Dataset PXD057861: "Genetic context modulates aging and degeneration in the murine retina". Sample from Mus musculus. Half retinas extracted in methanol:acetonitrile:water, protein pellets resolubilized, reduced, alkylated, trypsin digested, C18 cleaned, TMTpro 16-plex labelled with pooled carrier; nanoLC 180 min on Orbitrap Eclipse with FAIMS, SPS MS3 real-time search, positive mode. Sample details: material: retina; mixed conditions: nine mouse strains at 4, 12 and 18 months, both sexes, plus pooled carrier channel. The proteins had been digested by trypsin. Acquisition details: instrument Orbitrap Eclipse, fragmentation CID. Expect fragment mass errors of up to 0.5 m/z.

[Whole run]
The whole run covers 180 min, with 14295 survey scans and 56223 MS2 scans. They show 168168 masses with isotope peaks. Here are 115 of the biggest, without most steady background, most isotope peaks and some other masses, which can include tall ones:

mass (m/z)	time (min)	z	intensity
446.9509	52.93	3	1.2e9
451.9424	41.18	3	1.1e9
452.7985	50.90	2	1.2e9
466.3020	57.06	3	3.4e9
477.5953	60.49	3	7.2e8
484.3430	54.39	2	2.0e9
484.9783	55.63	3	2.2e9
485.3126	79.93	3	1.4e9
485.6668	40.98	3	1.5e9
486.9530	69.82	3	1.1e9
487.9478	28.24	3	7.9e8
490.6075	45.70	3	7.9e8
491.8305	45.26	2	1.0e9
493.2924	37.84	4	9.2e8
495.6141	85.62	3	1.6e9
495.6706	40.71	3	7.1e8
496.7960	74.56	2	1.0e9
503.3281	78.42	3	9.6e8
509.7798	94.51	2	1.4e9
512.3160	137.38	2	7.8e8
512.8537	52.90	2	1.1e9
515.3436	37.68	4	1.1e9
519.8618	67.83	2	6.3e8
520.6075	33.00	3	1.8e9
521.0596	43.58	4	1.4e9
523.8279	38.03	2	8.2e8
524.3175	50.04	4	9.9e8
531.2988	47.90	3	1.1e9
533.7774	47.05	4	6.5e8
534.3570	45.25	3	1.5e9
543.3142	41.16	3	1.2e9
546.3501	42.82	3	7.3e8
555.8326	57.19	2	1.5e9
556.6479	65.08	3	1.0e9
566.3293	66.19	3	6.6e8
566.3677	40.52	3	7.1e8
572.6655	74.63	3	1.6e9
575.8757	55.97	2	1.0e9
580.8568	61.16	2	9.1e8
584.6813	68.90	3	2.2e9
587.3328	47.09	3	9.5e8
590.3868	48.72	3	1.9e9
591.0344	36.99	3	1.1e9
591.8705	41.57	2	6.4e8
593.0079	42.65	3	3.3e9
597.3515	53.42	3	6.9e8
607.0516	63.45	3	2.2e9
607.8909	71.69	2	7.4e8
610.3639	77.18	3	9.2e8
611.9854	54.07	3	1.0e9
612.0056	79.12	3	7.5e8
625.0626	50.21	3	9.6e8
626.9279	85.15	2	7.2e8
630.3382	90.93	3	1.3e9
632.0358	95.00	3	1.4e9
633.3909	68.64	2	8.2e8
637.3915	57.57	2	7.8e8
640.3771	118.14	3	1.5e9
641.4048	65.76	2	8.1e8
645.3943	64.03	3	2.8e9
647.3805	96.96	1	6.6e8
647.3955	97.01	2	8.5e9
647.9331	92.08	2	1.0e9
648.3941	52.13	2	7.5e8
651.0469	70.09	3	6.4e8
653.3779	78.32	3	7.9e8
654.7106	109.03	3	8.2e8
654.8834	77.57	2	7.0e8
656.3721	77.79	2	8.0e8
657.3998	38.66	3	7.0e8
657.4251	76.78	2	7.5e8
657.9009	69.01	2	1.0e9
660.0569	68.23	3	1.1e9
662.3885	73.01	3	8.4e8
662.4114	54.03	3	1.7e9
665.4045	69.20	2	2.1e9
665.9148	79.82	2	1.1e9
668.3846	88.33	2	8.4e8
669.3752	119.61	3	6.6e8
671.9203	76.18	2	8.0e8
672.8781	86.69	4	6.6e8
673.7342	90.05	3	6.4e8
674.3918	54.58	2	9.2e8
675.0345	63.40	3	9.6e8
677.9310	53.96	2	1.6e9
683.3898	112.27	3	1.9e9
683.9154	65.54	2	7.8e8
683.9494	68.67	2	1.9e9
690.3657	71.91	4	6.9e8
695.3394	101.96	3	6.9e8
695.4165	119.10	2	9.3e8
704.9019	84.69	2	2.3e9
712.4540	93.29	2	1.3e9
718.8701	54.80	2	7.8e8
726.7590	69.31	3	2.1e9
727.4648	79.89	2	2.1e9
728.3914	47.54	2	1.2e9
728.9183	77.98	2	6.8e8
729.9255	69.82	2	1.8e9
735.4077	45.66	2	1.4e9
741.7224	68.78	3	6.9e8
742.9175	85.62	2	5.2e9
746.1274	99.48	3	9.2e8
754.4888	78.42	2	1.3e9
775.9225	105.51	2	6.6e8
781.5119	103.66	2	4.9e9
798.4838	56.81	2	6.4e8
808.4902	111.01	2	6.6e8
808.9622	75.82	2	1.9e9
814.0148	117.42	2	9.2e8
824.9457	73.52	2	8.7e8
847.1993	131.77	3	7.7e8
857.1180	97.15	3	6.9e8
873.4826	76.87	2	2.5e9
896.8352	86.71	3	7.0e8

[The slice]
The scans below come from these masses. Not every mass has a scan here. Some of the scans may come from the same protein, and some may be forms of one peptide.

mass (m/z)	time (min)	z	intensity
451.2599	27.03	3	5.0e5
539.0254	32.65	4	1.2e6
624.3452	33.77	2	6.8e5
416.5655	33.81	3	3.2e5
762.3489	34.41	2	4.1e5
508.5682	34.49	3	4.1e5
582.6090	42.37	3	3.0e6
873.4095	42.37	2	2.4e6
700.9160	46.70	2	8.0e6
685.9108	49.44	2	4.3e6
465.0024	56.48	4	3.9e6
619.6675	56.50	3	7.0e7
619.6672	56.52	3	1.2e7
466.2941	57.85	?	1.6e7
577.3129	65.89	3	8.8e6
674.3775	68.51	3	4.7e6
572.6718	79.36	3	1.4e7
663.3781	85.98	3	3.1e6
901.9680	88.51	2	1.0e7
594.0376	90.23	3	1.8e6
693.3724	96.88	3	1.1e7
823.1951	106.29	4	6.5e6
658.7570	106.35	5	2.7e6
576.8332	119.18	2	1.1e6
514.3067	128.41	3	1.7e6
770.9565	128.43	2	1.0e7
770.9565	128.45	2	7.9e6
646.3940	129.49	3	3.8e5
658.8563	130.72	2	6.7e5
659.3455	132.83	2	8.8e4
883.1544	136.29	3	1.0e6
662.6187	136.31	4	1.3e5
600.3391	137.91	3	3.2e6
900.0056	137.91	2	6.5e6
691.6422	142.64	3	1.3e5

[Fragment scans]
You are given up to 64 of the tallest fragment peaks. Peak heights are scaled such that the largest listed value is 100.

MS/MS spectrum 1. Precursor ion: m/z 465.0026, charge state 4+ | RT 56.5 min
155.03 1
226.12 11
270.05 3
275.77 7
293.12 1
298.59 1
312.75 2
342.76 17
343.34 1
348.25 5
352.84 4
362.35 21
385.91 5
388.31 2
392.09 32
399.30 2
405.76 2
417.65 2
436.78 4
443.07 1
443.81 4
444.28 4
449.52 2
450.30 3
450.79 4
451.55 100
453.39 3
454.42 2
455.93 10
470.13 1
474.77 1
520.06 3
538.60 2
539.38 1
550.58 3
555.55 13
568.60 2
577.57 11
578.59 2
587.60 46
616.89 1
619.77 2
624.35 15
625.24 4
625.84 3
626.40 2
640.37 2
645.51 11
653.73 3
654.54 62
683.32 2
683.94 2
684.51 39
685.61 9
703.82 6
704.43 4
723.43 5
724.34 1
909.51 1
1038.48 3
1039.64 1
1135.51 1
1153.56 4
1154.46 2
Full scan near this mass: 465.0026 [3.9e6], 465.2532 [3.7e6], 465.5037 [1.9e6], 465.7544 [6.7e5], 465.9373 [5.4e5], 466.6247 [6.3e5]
Fragment annotation: y1 +K(tmtpro) at 451.55, y1(2+) at 226.12, y2 +V at 550.58, y2(2+) at 275.77, y4(2+) +PG at 352.84, y8(2+) at 587.60, b1 +(tmtpro)-S at 392.09, b2 +Y at 555.55, b3 +E at 684.51, b3(2+) at 342.76, b6 +PQE at 1038.48, b6(2+) at 520.06, b7 +D at 1153.56, b7(2+) at 577.57, b8(2+) +P at 625.84, b9(2+) +G at 654.54, b9-18(2+) at 645.51, b3 M+1 at 685.61, b6 M+1 at 1039.64, b7 M+1 at 1154.46
First choice: (tmtpro)-SYEPQEDPGVK(tmtpro)
P(correct): 0.99
Source protein: Transaldolase (Taldo1, Q93092)

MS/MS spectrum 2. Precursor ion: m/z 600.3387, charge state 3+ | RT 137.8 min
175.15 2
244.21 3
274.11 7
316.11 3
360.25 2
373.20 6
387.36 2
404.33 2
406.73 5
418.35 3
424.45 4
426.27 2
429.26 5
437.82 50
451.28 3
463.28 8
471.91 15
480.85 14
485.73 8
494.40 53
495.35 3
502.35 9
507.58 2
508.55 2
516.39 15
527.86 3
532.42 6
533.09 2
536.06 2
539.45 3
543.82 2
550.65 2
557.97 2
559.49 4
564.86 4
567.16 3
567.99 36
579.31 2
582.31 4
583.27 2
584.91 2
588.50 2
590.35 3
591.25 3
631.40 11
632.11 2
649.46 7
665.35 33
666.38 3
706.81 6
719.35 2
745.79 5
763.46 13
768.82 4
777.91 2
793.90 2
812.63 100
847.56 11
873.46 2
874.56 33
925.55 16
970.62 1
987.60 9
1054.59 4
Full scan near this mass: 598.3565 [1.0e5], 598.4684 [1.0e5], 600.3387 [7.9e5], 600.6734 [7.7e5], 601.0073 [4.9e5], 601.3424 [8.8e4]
Fragment annotation: y1 +R at 175.15, y2 +V at 274.11, y4 +DL at 502.35, y5 +Y at 665.35, y6(2+) +F at 406.73, y7 +I at 925.55, y7(2+) at 463.28, y8 +E at 1054.59, y8(2+) at 527.86, y9(2+) +N at 584.91, b1 +(tmtpro)-I at 418.35, b2 +N at 532.42, b3 +V at 631.40, b5 +NE at 874.56, b5(2+) at 437.82, b6 +I at 987.60, b6(2+) at 494.40, b7(2+) +F at 567.99, b8(2+) +Y at 649.46, b10(2+) +DL at 763.46, b6-18(2+) or b6-17(2+) at 485.73, y6 or b11(2+) at 812.63, y5 M+1 at 666.38
First choice: (tmtpro)-INVNEIFYDLVR
P(correct): 0.99
Source protein: Ras-related protein Rap-1A (Rap1a, P62835) (or a close relative)

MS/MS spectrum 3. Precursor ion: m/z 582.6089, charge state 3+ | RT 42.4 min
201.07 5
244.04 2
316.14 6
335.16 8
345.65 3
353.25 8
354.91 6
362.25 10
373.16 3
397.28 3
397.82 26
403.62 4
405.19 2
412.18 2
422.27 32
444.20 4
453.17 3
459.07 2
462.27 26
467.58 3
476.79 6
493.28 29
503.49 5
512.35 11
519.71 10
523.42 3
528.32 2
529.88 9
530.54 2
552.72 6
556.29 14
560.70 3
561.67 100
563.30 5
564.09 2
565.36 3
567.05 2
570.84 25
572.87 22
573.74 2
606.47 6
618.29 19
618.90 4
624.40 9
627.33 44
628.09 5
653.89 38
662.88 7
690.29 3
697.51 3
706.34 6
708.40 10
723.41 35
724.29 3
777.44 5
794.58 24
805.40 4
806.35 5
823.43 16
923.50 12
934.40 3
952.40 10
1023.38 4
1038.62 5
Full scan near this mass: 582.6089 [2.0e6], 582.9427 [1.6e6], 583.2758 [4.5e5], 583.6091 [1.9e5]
Fragment annotation: y2 +C(cam)R at 335.16, y3 +S at 422.27, y4 +A at 493.28, y6 +QS at 708.40, y6(2+) at 354.91, y7 +D at 823.43, y7(2+) at 412.18, y8 +E at 952.40, y8(2+) at 476.79, y9 +A at 1023.38, y9(2+) at 512.35, y10(2+) +V at 561.67, b2 +(tmtpro)-SM at 523.42, b3 +T at 624.40, b4 +V at 723.41, b4(2+) at 362.25, b5 +A at 794.58, b5(2+) at 397.82, b6 +E at 923.50, b6(2+) at 462.27, b7 +D at 1038.62, b7(2+) at 519.71, b9(2+) +QS at 627.33, b10(2+) +A at 662.88, y3-17 at 405.19, y5-17 at 563.30, y7-18 at 805.40, y7-17 at 806.35, y8-18 at 934.40, b3-18 at 606.47, b9-18(2+) at 618.29, b10-18(2+) at 653.89, b4 M+1 at 724.29
First choice: (tmtpro)-SMTVAEDQSASC(cam)R
P(correct): 0.99
Source protein: Isoform 4 of Microtubule-associated protein 4 (Map4, P27546-4) (or a close relative)

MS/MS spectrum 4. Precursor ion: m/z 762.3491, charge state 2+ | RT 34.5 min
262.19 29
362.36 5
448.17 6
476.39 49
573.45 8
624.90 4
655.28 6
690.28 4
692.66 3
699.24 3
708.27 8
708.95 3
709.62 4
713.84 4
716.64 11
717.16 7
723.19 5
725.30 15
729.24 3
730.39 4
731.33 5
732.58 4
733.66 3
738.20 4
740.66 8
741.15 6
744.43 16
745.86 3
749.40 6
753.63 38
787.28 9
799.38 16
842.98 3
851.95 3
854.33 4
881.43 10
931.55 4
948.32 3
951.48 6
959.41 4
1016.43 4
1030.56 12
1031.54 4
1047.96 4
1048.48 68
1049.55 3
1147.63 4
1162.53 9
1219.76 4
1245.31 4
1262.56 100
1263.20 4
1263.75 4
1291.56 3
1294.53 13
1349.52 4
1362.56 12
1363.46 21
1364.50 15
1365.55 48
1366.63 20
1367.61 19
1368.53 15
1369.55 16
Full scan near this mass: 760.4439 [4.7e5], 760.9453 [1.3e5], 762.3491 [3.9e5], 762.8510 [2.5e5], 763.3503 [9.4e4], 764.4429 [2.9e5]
Fragment annotation: y2 +SR at 262.19, y6 at 725.30, y7 +E at 854.33, y8 +P at 951.48, y9 +P at 1048.48, y10 +N at 1162.53, b1 +(tmtpro)-G at 362.36, b3 +NP at 573.45, b5 +PE at 799.38, b6 +C(cam) at 959.41, b7 +G at 1016.43, b8 +M at 1147.63, b9 +D at 1262.56, b10 +S at 1349.52, y6-17 at 708.27, a6 at 931.55, b2 or y8(2+) at 476.39, precursor-18(2+) at 753.63, y9 M+1 at 1049.55
First choice: (tmtpro)-GNPPEC(cam)GMDSR
P(correct): 0.99
Source protein: Isoform 4 of Microtubule-associated protein 4 (Map4, P27546-4) (or a close relative)

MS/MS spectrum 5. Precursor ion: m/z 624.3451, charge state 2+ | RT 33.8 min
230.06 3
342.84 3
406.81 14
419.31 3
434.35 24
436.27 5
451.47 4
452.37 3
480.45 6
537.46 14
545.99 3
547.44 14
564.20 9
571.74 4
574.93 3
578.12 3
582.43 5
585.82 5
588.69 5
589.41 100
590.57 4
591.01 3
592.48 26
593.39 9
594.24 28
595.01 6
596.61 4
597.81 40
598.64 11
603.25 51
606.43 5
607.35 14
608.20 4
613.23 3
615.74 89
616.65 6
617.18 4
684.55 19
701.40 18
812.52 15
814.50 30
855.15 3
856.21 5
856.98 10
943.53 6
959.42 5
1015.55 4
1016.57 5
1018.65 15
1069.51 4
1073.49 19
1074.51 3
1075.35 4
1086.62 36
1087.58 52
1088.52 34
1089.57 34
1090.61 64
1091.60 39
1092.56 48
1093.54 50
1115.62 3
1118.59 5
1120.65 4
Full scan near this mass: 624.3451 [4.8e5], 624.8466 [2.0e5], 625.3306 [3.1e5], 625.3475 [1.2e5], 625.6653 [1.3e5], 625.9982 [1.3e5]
Fragment annotation: y3 +FNR at 436.27, y4 +Q at 564.20, y5 +H at 701.40, y6 +I at 814.50, b1 +(tmtpro)-E at 434.35, b2 +I at 547.44, b3 +H at 684.55, b4 +Q at 812.52, b4(2+) at 406.81, b6 +FN at 1073.49, b6(2+) at 537.46, y3-17 at 419.31, precursor-18(2+) at 615.74, b6 M+1 at 1074.51
First choice: (tmtpro)-EIHQFNR
P(correct): 0.98
Source protein: Spectrin beta chain, non-erythrocytic 1 (Sptbn1, Q62261)

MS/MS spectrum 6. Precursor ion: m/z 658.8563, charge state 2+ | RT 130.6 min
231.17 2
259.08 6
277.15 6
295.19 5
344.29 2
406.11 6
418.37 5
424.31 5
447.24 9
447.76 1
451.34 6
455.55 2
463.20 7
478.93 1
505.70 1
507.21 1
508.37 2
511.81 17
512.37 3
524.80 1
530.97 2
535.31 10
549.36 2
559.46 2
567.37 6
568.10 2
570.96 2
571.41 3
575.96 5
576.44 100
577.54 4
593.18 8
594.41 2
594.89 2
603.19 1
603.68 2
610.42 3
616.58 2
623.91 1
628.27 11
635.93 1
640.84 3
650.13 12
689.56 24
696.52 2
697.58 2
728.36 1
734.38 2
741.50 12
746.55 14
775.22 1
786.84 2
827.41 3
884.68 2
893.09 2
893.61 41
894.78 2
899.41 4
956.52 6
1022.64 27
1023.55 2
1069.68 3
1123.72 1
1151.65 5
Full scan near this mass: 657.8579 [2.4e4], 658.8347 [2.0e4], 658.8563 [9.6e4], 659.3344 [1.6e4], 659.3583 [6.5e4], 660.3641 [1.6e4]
Fragment annotation: y2 +EF at 295.19, y3 +E at 424.31, y4 +F at 571.41, y5 +G at 628.27, y6 +I at 741.50, y8 +SA at 899.41, b1 +(tmtpro)-L at 418.37, b3 +SA at 576.44, b4 +I at 689.56, b5 +G at 746.55, b6 +F at 893.61, b7 +E at 1022.64, b8 +E at 1151.65, y2-18 at 277.15, y5-18 at 610.42, precursor-18(2+) at 650.13, b3 M+1 at 577.54, b6 M+1 at 894.78, b7 M+1 at 1023.55
First choice: (tmtpro)-LSAIGFEEF
P(correct): 0.99
Source protein: Interphotoreceptor matrix proteoglycan 1 (Impg1, Q8R1W8)

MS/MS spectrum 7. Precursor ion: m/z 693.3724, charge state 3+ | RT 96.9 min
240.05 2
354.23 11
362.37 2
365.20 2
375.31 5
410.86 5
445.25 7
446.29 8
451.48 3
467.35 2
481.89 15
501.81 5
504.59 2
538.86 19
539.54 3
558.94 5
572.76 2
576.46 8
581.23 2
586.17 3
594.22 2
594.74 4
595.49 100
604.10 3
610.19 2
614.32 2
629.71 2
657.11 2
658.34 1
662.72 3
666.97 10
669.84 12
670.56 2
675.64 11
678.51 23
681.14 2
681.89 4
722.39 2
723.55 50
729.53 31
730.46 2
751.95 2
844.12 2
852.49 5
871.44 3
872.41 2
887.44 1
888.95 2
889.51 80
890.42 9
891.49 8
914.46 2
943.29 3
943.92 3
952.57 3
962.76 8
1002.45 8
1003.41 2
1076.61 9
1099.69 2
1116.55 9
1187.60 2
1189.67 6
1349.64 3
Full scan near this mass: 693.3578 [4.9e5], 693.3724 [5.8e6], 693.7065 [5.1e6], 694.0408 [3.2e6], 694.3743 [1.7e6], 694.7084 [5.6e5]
Fragment annotation: y3 +SLR at 375.31, y6 +PQE at 729.53, y6(2+) at 365.20, y7 +C(cam) at 889.51, y8 +I at 1002.45, y8(2+) at 501.81, y9 +N at 1116.55, y9(2+) at 558.94, y10 +A at 1187.60, y10(2+) at 594.22, y12(2+) +PA at 678.51, y13(2+) +F at 751.95, b3 +(tmtpro)-SAL at 576.46, b4 +F at 723.55, b7 +PAA at 962.76, b7(2+) at 481.89, b8 +N at 1076.61, b8(2+) at 538.86, b9 +I at 1189.67, b9(2+) at 595.49, b10 +C(cam) at 1349.64, b10(2+) at 675.64, b13(2+) +PQE at 852.49, b15(2+) +SL at 952.57, y7-18 at 871.44, b6(2+) or b2-17 at 446.29, y6 M+1 at 730.46, y7-18 M+1 at 872.41, y7 M+1 at 890.42, y8 M+1 at 1003.41
First choice: (tmtpro)-SALFPAANIC(cam)PQESLR
P(correct): 0.99
Source protein: Interphotoreceptor matrix proteoglycan 1 (Impg1, Q8R1W8)

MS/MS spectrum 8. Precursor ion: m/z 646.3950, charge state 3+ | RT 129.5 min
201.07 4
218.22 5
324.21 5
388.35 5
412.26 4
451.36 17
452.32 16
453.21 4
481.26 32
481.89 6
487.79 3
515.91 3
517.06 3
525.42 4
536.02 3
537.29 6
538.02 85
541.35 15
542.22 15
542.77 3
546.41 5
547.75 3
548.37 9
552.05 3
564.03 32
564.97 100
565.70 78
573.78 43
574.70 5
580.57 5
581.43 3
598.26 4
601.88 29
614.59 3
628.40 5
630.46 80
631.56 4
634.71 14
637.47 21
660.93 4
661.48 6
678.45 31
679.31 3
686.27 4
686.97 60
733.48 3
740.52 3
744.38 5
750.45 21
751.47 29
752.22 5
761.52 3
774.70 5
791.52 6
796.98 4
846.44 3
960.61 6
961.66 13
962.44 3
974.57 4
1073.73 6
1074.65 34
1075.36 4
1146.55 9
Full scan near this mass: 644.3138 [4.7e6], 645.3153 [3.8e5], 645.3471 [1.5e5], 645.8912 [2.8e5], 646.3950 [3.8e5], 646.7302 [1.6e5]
Fragment annotation: y1 +K(tmtpro) at 451.36, y3 +LN at 678.45, y4 +L at 791.52, y7(2+) +QTA at 546.41, b3 +(tmtpro)-WEL at 733.48, b4 +I at 846.44, b5 +Q at 974.57, b5(2+) at 487.79, b7 +TA at 1146.55, b7(2+) at 573.78, b8(2+) +L at 630.46, b9(2+) +L at 686.97, y2-17 at 548.37, y3-17 at 661.48, b7-18(2+) at 564.97, y3 M+1 at 679.31
First choice: (tmtpro)-WELIQTALLNK(tmtpro)
P(correct): 0.99
Source protein: Poly(ADP-ribose) glycohydrolase (Parg, O88622)

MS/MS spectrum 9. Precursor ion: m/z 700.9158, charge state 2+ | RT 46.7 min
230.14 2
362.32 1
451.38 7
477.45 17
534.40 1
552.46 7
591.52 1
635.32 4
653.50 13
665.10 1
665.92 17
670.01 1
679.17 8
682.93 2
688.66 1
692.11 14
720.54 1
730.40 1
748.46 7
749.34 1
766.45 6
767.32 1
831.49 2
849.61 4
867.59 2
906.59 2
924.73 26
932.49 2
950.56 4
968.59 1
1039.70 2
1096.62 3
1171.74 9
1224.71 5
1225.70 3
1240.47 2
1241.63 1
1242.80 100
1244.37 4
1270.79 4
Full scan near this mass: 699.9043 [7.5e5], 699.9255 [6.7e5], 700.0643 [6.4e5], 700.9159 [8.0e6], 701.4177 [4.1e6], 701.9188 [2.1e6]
Fragment annotation: y1 +K(tmtpro) at 451.38, y2 +T at 552.46, y3 +T at 653.50, y4 +I at 766.45, b3 +(tmtpro)-ENS at 635.32, b4 +I at 748.46, b5 +T at 849.61, b4-18 at 730.40, b5-18 at 831.49, b6-18 at 932.49, precursor-18(2+) at 692.11, b4 M+1 at 749.34, y4 M+1 at 767.32
First choice: (tmtpro)-ENSITTK(tmtpro)
P(correct): 0.70
Source protein: Pre-mRNA-splicing factor SLU7 (Slu7, Q8BHJ9), if the peptide is right

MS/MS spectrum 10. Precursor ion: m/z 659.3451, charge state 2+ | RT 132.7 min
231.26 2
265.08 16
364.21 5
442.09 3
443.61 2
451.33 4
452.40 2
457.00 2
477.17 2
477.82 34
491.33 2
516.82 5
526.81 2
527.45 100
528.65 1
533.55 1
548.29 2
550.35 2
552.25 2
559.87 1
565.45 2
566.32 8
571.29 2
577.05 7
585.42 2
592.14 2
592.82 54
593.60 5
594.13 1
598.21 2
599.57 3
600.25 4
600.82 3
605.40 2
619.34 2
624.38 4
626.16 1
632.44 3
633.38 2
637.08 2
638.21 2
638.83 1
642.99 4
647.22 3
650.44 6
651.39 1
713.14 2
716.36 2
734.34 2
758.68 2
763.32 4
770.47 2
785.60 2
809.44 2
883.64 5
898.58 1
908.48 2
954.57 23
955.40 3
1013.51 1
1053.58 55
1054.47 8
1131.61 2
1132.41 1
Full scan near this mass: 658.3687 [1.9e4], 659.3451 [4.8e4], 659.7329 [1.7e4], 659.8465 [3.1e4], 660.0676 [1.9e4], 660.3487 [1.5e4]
Fragment annotation: y2 +MD at 265.08, y3 +V at 364.21, y5 +LA at 548.29, b2 +(tmtpro)-FF at 599.57, b5 +GNL at 883.64, b6 +A at 954.57, b7 +V at 1053.58, precursor-18(2+) at 650.44, b6 M+1 at 955.40, b7 M+1 at 1054.47
First choice: (tmtpro)-FFGNLAVMD
P(correct): 0.99
Source protein: 26S proteasome non-ATPase regulatory subunit 5 (Psmd5, Q8BJY1)

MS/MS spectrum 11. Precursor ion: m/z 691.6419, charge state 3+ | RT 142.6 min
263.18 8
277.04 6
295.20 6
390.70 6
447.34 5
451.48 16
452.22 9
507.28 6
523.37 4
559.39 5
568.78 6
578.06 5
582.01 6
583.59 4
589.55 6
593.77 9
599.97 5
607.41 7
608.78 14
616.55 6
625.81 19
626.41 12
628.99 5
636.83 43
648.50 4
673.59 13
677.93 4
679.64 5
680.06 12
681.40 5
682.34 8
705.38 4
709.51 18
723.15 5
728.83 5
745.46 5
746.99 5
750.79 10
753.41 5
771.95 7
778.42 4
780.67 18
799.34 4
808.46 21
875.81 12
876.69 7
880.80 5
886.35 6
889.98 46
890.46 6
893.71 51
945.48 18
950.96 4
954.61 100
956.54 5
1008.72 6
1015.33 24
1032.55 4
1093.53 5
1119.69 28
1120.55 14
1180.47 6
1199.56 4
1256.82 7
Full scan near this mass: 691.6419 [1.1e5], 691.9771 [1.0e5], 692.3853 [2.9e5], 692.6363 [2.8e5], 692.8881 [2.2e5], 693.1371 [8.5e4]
Fragment annotation: y2 +EF at 295.20, y9 at 1180.47, b1 +(tmtpro)-F at 452.22, b2 +A at 523.37, b3 +W at 709.51, b4 +A at 780.67, b5 +I at 893.71, b6 +D at 1008.72, b8 +M(ox)T at 1256.82, b8(2+) at 628.99, b10(2+) +DE at 750.79, b11(2+) +D at 808.46, b12(2+) +Y at 889.98, b13(2+) +E at 954.61, b13-18(2+) at 945.48
First choice: (tmtpro)-FAWAIDM(ox)TDEDYEF
P(correct): 0.99
Source protein: DNA topoisomerase 1 (Top1, Q04750)

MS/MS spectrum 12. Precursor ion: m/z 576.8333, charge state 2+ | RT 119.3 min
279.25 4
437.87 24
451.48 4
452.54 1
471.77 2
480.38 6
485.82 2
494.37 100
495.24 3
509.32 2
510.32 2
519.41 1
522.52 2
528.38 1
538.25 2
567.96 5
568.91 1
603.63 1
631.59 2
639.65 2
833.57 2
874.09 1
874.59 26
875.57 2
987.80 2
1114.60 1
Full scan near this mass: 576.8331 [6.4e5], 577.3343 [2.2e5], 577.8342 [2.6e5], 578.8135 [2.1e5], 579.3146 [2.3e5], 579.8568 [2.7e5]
Relative to scan 2, this peptide measures about 646.34 Da lighter. Recurring here: scan 2's b3, b5 and b6. Moved by the same mass: scan 2's y7 to 279.25 (y2 here).
Fragment annotation: y2 +IF at 279.25, b3 +(tmtpro)-INV at 631.59, b5 +NE at 874.59, b6 +I at 987.80, precursor-18(2+) at 567.96, b5 M+1 at 875.57
First choice: (tmtpro)-INVNEIF
P(correct): 0.90
Source protein: Ras-related protein Rap-1A (Rap1a, P62835) (or a close relative)

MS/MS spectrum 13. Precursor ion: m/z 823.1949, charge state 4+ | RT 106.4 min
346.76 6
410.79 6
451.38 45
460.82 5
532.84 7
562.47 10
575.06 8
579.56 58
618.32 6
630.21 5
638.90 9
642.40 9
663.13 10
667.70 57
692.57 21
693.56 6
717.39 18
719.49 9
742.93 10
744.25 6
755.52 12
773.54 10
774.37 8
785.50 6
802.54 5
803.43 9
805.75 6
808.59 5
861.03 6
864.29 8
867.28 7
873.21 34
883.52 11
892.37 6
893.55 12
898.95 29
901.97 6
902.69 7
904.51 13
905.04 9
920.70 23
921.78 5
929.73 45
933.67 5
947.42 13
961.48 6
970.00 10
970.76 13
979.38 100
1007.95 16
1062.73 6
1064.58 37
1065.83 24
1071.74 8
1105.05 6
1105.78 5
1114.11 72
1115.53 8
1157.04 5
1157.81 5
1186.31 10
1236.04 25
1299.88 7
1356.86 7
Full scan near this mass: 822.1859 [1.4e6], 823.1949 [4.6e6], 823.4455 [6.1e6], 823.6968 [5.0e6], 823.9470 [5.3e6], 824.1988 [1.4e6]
Fragment annotation: y1 +K(tmtpro) at 451.38, y2 +Q at 579.56, y3 +L at 692.57, y5 +LQ at 933.67, y7(2+) +SQ at 575.06, y8(2+) +Q at 638.90, y9(2+) +G at 667.70, y10(2+) +V at 717.39, y11(2+) +L at 773.54, y13(2+) +QE at 901.97, b3 +(tmtpro)-AEL at 618.32, b4 +T at 719.49, b8 at 1064.58, b10(2+) +PY at 663.13, b12(2+) +YQ at 808.59, b13(2+) +E at 873.21, b14(2+) +L at 929.73, b15(2+) +V at 979.38, b16(2+) +G at 1007.95, b17(2+) +Q at 1071.74, b20(2+) +SQL at 1236.04, b21(2+) +Q at 1299.88, y2-17 at 562.47, y4-18 at 802.54, b15-18(2+) at 970.00, b17-18(2+) at 1062.73, b6 or b14-18(2+) at 920.70, y3 M+1 at 693.56
First choice: (tmtpro)-AELTNSGSPYYQELVGQSQLQLQK(tmtpro)
P(correct): 0.99
Source protein: Interphotoreceptor matrix proteoglycan 1 (Impg1, Q8R1W8)

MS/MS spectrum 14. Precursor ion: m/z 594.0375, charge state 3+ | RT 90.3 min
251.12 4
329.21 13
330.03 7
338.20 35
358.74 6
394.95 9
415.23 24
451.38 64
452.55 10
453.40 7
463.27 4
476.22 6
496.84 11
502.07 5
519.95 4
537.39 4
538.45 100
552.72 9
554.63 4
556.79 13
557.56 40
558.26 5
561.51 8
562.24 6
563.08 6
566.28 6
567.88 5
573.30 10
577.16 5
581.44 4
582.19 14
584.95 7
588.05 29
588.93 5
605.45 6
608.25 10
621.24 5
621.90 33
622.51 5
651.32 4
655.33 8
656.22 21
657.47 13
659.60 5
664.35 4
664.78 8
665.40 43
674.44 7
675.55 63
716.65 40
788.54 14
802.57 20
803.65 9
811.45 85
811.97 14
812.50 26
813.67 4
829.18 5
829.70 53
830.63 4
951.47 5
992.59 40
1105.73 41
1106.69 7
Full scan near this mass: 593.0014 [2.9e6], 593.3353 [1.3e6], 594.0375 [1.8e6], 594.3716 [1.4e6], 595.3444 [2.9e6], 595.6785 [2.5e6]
Fragment annotation: y1 +K(tmtpro) at 451.38, y2 +S at 538.45, y3 +H at 675.55, y3(2+) at 338.20, y4 +L at 788.54, y4(2+) at 394.95, y5 +Y at 951.47, y7(2+) +GL at 561.51, b4 at 659.60, b5 +G at 716.65, b6 +L at 829.70, b6(2+) at 415.23, b7 +Y at 992.59, b7(2+) at 496.84, b8 +L at 1105.73, b9(2+) +H at 621.90, b10(2+) +S at 665.40, y1 M+1 at 452.55, b6 M+1 at 830.63, b8 M+1 at 1106.69
First choice: (tmtpro)-LGIAGLYLHSK(tmtpro)
P(correct): 0.99
Source protein: Isoform 4 of Microtubule-associated protein 4 (Map4, P27546-4) (or a close relative)

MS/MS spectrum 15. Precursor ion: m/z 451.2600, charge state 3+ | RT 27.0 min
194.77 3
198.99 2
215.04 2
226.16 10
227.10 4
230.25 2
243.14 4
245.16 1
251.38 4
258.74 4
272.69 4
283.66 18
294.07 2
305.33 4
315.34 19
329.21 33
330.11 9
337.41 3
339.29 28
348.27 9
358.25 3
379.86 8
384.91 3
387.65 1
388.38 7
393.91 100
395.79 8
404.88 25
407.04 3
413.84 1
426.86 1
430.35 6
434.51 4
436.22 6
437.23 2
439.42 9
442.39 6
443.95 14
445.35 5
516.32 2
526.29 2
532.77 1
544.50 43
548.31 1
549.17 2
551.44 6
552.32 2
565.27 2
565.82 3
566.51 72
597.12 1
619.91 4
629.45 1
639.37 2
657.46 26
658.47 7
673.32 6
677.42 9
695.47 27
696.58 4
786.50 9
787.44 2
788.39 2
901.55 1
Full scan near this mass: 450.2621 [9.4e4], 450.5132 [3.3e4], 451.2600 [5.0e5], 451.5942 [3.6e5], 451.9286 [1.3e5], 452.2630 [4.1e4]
Fragment annotation: y2 +DK(tmtpro) at 566.51, y2(2+) at 283.66, y3 +E at 695.47, y3(2+) at 348.27, y4(2+) +I at 404.88, y7(2+) +HGV at 551.44, y8(2+) +H at 619.91, b2 +IH at 251.38, b3 +H at 388.38, b3(2+) at 194.77, b4 +G at 445.35, b5 +V at 544.50, b5(2+) at 272.69, b6 +I at 657.46, b6(2+) at 329.21, b7 +E at 786.50, b7(2+) at 393.91, b8 +D at 901.55, y3-18 at 677.42, b7-18(2+) at 384.91, b8-18(2+) at 442.39, b6 M+1 at 658.47, y3 M+1 at 696.58, b7 M+1 at 787.44
First choice: IHHGVIEDK(tmtpro)
P(correct): 0.99
Source protein: Interphotoreceptor matrix proteoglycan 1 (Impg1, Q8R1W8)

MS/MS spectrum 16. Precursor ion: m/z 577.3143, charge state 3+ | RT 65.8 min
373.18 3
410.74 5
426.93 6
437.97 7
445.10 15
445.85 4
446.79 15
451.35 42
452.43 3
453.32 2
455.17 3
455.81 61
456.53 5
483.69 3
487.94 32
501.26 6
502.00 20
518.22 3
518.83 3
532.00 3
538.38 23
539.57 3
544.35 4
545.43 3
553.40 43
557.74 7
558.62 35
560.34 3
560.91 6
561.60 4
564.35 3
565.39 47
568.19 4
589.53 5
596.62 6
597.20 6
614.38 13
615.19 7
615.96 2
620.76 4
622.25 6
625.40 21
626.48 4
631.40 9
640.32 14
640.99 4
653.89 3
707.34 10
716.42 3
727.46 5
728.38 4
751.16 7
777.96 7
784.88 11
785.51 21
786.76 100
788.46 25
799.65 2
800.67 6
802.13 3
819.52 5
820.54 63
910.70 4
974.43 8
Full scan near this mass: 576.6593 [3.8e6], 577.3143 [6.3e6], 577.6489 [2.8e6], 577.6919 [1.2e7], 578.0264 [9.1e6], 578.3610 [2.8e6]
Fragment annotation: y1 +K(tmtpro) at 451.35, y2 +S at 538.38, y3 +S at 625.40, y6(2+) +PGM at 455.81, b4 at 707.34, b5 +L at 820.54, b7 +PG at 974.43, b7(2+) at 487.94, b8(2+) +M at 553.40, y6-18(2+) at 446.79, b3-18 at 560.34, b10-18(2+) at 631.40, y1 M+1 at 452.43, y2 M+1 at 539.57, y3 M+1 at 626.48
First choice: (tmtpro)-EGSELPGMSSK(tmtpro)
P(correct): 0.99
Source protein: Interphotoreceptor matrix proteoglycan 1 (Impg1, Q8R1W8)

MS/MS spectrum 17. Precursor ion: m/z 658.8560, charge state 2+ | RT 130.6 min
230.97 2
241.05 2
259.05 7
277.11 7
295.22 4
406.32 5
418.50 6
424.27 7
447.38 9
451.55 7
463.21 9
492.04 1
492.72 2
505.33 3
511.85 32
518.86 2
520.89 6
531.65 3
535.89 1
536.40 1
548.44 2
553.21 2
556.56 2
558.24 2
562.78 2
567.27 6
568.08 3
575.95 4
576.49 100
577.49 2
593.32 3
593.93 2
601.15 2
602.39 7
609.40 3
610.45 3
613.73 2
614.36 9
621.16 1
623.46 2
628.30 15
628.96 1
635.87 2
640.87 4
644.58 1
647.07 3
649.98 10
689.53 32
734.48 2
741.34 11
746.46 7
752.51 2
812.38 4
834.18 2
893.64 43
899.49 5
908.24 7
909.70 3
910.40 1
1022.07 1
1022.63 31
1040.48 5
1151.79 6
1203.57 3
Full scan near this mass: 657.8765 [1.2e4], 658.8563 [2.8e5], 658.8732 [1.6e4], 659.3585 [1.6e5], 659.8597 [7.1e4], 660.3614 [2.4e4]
The same precursor as scan 6 and at about the same time. The peaks in common include that scan's b6, b7, b8, y2, y3, y5, y6 and y8.
Fragment annotation: y2 +EF at 295.22, y3 +E at 424.27, y5 +GF at 628.30, y6 +I at 741.34, y7 +A at 812.38, y8 +S at 899.49, b1 +(tmtpro)-L at 418.50, b2 +S at 505.33, b3 +A at 576.49, b4 +I at 689.53, b5 +G at 746.46, b6 +F at 893.64, b7 +E at 1022.63, b8 +E at 1151.79, y2-18 at 277.11, y3-18 at 406.32, y4-18 at 553.21, precursor-18(2+) at 649.98, b3 M+1 at 577.49
First choice: (tmtpro)-LSAIGFEEF
P(correct): 0.99
Source protein: Interphotoreceptor matrix proteoglycan 1 (Impg1, Q8R1W8)

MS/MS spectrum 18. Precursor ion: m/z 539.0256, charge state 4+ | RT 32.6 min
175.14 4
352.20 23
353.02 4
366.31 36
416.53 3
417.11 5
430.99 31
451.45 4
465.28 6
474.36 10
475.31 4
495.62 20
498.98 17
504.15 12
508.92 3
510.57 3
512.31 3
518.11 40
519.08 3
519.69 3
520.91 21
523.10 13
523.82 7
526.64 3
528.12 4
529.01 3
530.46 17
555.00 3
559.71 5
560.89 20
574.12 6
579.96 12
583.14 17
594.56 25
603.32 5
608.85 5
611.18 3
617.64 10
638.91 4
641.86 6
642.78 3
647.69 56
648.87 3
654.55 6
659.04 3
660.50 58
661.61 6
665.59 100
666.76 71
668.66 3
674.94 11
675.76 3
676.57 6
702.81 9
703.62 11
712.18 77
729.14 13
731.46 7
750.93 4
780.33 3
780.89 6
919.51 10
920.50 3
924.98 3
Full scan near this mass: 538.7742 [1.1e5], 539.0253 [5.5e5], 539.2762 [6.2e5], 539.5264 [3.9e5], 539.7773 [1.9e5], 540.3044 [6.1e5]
Fragment annotation: y1 +R at 175.14, y3 +LE at 417.11, y4 +G at 474.36, y5 +E at 603.32, y6(2+) +K(tmtpro) at 518.11, y7(2+) +E at 583.14, y8(2+) +E at 647.69, y9(2+) +E at 712.18, y10(3+) +H at 520.91, b1 +(tmtpro)-C(cam) at 465.28, b3 +EH at 731.46, b3(2+) at 366.31, b4(2+) +E at 430.99, b5(2+) +E at 495.62, b6(2+) +E at 559.71, b8(3+) +K(tmtpro)E at 560.89, b9(3+) +G at 579.96, b10(3+) +L at 617.64, b11(3+) +E at 660.50, y4 M+1 at 475.31
First choice: (tmtpro)-C(cam)EHEEEK(tmtpro)EGLER
P(correct): 0.99
Source protein: Rab3 GTPase-activating protein catalytic subunit (Rab3gap1, Q80UJ7)

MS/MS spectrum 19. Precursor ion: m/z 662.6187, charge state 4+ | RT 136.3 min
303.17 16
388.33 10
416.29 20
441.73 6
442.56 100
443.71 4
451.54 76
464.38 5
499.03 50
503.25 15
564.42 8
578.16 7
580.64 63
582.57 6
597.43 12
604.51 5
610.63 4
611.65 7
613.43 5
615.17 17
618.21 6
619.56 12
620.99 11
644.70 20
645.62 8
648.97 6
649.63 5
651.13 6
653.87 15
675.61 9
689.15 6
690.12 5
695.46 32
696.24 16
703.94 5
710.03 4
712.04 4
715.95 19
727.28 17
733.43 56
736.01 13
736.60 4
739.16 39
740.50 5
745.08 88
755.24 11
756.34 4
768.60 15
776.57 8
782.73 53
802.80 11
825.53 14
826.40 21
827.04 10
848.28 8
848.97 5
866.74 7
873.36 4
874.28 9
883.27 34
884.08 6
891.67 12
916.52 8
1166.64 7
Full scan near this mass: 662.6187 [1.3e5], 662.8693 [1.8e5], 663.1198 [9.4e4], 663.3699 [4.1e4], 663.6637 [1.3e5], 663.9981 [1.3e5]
Fragment annotation: y1 +K(tmtpro) at 451.54, y2(2+) +K(tmtpro) at 442.56, y3(2+) +L at 499.03, y4(2+) +Y at 580.64, y6(2+) +TE at 695.46, y8(2+) +TL at 802.80, y11(3+) +NLQ at 653.87, y13(3+) +DA at 715.95, y15(3+) +LS at 782.73, y16(3+) +E at 825.53, b2 +(ac)-ME at 303.17, b3 +L at 416.29, b4 +S at 503.25, b5 +D at 618.21, b6 +A at 689.15, b8 +NL at 916.52, b14(2+) at 826.40, b15(2+) +L at 883.27, b10-18(2+) at 564.42, b11-18(2+) at 620.99, b13-18(2+) at 736.01, a3 at 388.33, b13(2+) or y14(3+) at 745.08
First choice: (ac)-MELSDANLQTLTEYLK(tmtpro)K(tmtpro)
P(correct): 0.99
Source protein: Exportin-2 (Cse1l, Q9ERK4)

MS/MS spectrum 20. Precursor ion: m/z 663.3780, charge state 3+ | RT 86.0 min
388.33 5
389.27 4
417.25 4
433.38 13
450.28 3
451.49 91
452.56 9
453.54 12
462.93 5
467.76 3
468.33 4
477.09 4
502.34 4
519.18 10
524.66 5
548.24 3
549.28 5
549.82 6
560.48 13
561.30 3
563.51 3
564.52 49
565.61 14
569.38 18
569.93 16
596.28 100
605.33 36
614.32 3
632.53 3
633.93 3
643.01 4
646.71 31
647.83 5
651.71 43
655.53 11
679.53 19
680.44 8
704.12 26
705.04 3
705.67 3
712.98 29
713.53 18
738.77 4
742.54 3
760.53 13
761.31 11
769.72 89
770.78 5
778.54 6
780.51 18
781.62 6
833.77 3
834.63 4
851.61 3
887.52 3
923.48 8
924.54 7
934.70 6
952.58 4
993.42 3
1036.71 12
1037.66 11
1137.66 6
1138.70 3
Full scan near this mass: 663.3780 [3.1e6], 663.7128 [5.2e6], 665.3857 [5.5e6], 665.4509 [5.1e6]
Fragment annotation: y1 +K(tmtpro) at 451.49, y2 +L at 564.52, y3 +D at 679.53, y4 +T at 780.51, y5 +A at 851.61, y6 +T at 952.58, y6(2+) at 477.09, y11(2+) at 778.54, b1 +(tmtpro)-Q at 433.38, b4 +PET at 760.53, b5 +Y at 923.48, b6 +L at 1036.71, b6(2+) at 519.18, b7 +T at 1137.66, b7(2+) at 569.38, b8(2+) +A at 605.33, b9(2+) +T at 655.53, b10(2+) +D at 712.98, b11(2+) +L at 769.72, y5-17 at 834.63, y6-18 at 934.70, b4-18 at 742.54, b7-18(2+) at 560.48, b9-18(2+) at 646.71, b10-18(2+) at 704.12, a2 at 502.34, y1 M+1 at 452.56, y2 M+1 at 565.61, y3 M+1 at 680.44, y4 M+1 at 781.62, b7 M+1 at 1138.70
First choice: (tmtpro)-QPETYLTATDLK(tmtpro)
P(correct): 0.99
Source protein: Interphotoreceptor matrix proteoglycan 1 (Impg1, Q8R1W8)

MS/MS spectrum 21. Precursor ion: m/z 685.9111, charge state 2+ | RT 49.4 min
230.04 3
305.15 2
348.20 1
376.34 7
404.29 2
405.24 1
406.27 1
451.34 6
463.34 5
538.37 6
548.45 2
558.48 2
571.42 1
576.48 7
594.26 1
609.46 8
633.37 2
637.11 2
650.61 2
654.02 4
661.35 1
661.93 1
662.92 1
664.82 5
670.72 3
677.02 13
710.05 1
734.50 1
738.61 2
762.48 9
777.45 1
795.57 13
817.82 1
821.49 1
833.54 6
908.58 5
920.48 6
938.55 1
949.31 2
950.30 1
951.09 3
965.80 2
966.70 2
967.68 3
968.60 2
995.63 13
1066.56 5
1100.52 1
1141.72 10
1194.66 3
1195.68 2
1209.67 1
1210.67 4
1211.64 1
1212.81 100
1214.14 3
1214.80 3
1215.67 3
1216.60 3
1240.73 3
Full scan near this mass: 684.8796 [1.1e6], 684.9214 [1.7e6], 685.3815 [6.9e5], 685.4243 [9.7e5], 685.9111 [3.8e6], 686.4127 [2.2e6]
Fragment annotation: y1 +K(tmtpro) at 451.34, y2 +S at 538.37, y3 +A at 609.46, y5 +GE at 795.57, y6 +L at 908.58, y7 +S at 995.63, b1 +(tmtpro)-A at 376.34, b2 +S at 463.34, b3 +L at 576.48, b4 +G at 633.37, b5 +E at 762.48, b6 +A at 833.54, b7 +S at 920.48, precursor-18(2+) at 677.02
First choice: (tmtpro)-ASLGEASK(tmtpro)
P(correct): 0.99
Source protein: Spectrin beta chain, non-erythrocytic 1 (Sptbn1, Q62261)

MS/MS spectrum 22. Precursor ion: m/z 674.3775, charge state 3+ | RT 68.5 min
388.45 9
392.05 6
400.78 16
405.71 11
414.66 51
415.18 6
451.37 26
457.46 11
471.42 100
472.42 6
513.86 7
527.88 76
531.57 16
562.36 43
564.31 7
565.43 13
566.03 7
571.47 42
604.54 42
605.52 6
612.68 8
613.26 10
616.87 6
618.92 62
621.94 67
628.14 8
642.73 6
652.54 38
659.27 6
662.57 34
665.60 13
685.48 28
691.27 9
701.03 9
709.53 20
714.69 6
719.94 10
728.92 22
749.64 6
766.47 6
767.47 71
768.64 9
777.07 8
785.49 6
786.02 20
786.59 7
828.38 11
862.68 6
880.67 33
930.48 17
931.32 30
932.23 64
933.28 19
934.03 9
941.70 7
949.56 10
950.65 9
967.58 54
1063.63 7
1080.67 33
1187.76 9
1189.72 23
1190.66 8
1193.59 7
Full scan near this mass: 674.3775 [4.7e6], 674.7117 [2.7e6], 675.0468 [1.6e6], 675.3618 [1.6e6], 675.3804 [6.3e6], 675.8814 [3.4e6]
Fragment annotation: y1 +K(tmtpro) at 451.37, y2 +N at 565.43, y3 +S at 652.54, y4 +D at 767.47, y5 +L at 880.67, y6 +S at 967.58, y7 +L at 1080.67, y10(2+) +SHL at 709.53, b4 at 691.27, b5 +H at 828.38, b5(2+) at 414.66, b6(2+) +L at 471.42, b7(2+) +L at 527.88, b8(2+) +S at 571.47, b9(2+) +L at 628.14, b10(2+) +D at 685.48, b11(2+) +S at 728.92, b12(2+) +N at 786.02, y6-18 at 949.56, y7-17 at 1063.63, b8-18(2+) at 562.36, b9-18(2+) at 618.92, b11-18(2+) at 719.94, b12-18(2+) at 777.07, y4 M+1 at 768.64
First choice: (tmtpro)-SPDSHLLSLDSNK(tmtpro)
P(correct): 0.99
Source protein: Interphotoreceptor matrix proteoglycan 1 (Impg1, Q8R1W8)

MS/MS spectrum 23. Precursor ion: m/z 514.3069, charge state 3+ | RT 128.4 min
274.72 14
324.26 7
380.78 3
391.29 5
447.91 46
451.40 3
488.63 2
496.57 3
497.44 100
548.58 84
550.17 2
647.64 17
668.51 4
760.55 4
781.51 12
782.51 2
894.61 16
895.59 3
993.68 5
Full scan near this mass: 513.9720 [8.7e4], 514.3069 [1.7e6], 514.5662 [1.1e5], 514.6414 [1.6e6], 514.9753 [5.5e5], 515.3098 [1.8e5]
Fragment annotation: y3 +YLR at 451.40, y4 +P at 548.58, y4(2+) at 274.72, y5 +V at 647.64, y5(2+) at 324.26, y6 +L at 760.55, y6(2+) at 380.78, b3 +(tmtpro)-FTD at 668.51, b4 +L at 781.51, b4(2+) at 391.29, b5 +L at 894.61, b5(2+) at 447.91, b6 +V at 993.68, b6(2+) at 497.44, b6-18(2+) at 488.63, b4 M+1 at 782.51, b5 M+1 at 895.59
First choice: (tmtpro)-FTDLLVPYLR
P(correct): 0.99
Source protein: Interphotoreceptor matrix proteoglycan 1 (Impg1, Q8R1W8)

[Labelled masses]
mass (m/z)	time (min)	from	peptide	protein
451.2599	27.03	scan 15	IHHGVIEDK(tmtpro)	Impg1
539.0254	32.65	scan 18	(tmtpro)-C(cam)EHEEEK(tmtpro)EGLER	Rab3gap1
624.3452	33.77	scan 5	(tmtpro)-EIHQFNR	Sptbn1
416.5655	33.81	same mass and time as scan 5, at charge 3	(tmtpro)-EIHQFNR	Sptbn1
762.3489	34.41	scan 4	(tmtpro)-GNPPEC(cam)GMDSR	Map4 (or a close relative)
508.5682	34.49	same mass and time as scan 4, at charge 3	(tmtpro)-GNPPEC(cam)GMDSR	Map4 (or a close relative)
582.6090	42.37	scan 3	(tmtpro)-SMTVAEDQSASC(cam)R	Map4 (or a close relative)
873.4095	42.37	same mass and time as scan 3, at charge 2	(tmtpro)-SMTVAEDQSASC(cam)R	Map4 (or a close relative)
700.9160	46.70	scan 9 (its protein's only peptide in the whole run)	(tmtpro)-ENSITTK(tmtpro) (uncertain)	Slu7, if the peptide is right (rests on one peptide)
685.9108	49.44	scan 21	(tmtpro)-ASLGEASK(tmtpro)	Sptbn1
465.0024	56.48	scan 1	(tmtpro)-SYEPQEDPGVK(tmtpro)	Taldo1
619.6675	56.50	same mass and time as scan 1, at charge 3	(tmtpro)-SYEPQEDPGVK(tmtpro)	Taldo1
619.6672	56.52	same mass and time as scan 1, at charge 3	(tmtpro)-SYEPQEDPGVK(tmtpro)	Taldo1
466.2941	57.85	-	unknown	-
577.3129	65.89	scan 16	(tmtpro)-EGSELPGMSSK(tmtpro)	Impg1
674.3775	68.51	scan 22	(tmtpro)-SPDSHLLSLDSNK(tmtpro)	Impg1
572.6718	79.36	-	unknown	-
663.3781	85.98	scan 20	(tmtpro)-QPETYLTATDLK(tmtpro)	Impg1
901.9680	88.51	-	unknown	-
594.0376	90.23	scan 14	(tmtpro)-LGIAGLYLHSK(tmtpro)	Map4 (or a close relative)
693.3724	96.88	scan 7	(tmtpro)-SALFPAANIC(cam)PQESLR	Impg1
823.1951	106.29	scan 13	(tmtpro)-AELTNSGSPYYQELVGQSQLQLQK(tmtpro)	Impg1
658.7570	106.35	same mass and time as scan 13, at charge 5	(tmtpro)-AELTNSGSPYYQELVGQSQLQLQK(tmtpro)	Impg1
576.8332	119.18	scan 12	(tmtpro)-INVNEIF	Rap1a (or a close relative)
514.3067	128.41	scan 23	(tmtpro)-FTDLLVPYLR	Impg1
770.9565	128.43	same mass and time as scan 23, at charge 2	(tmtpro)-FTDLLVPYLR	Impg1
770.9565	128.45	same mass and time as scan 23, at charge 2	(tmtpro)-FTDLLVPYLR	Impg1
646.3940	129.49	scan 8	(tmtpro)-WELIQTALLNK(tmtpro)	Parg
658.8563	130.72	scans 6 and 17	(tmtpro)-LSAIGFEEF	Impg1
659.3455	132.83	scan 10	(tmtpro)-FFGNLAVMD	Psmd5
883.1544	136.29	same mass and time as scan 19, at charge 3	(ac)-MELSDANLQTLTEYLK(tmtpro)K(tmtpro)	Cse1l
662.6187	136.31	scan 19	(ac)-MELSDANLQTLTEYLK(tmtpro)K(tmtpro)	Cse1l
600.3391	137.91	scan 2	(tmtpro)-INVNEIFYDLVR	Rap1a (or a close relative)
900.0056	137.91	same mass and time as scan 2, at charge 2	(tmtpro)-INVNEIFYDLVR	Rap1a (or a close relative)
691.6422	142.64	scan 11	(tmtpro)-FAWAIDM(ox)TDEDYEF	Top1

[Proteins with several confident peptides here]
- Scans 2 and 12: 2 peptides of Ras-related protein Rap-1A (Rap1a, P62835). These scans cover residues 152-163 of its 184 residues. Each could also come from a close relative.
- Scans 3, 4 and 14: 3 peptides of Isoform 4 of Microtubule-associated protein 4 (Map4, P27546-4). These scans cover residues 25-35, 352-364 and 410-420 of its 902 residues. Each could also come from a close relative.
- Scans 5 and 21: 2 peptides of Spectrin beta chain, non-erythrocytic 1 (Sptbn1, Q62261). These scans cover residues 1056-1063 and 1486-1492 of its 2363 residues.
- Scans 6, 7, 13, 15, 16, 17, 20, 22 and 23: 8 peptides of Interphotoreceptor matrix proteoglycan 1 (Impg1, Q8R1W8). These scans cover residues 71-86, 252-275, 320-332, 338-358, 425-435, 609-618 and 782-790 of its 798 residues.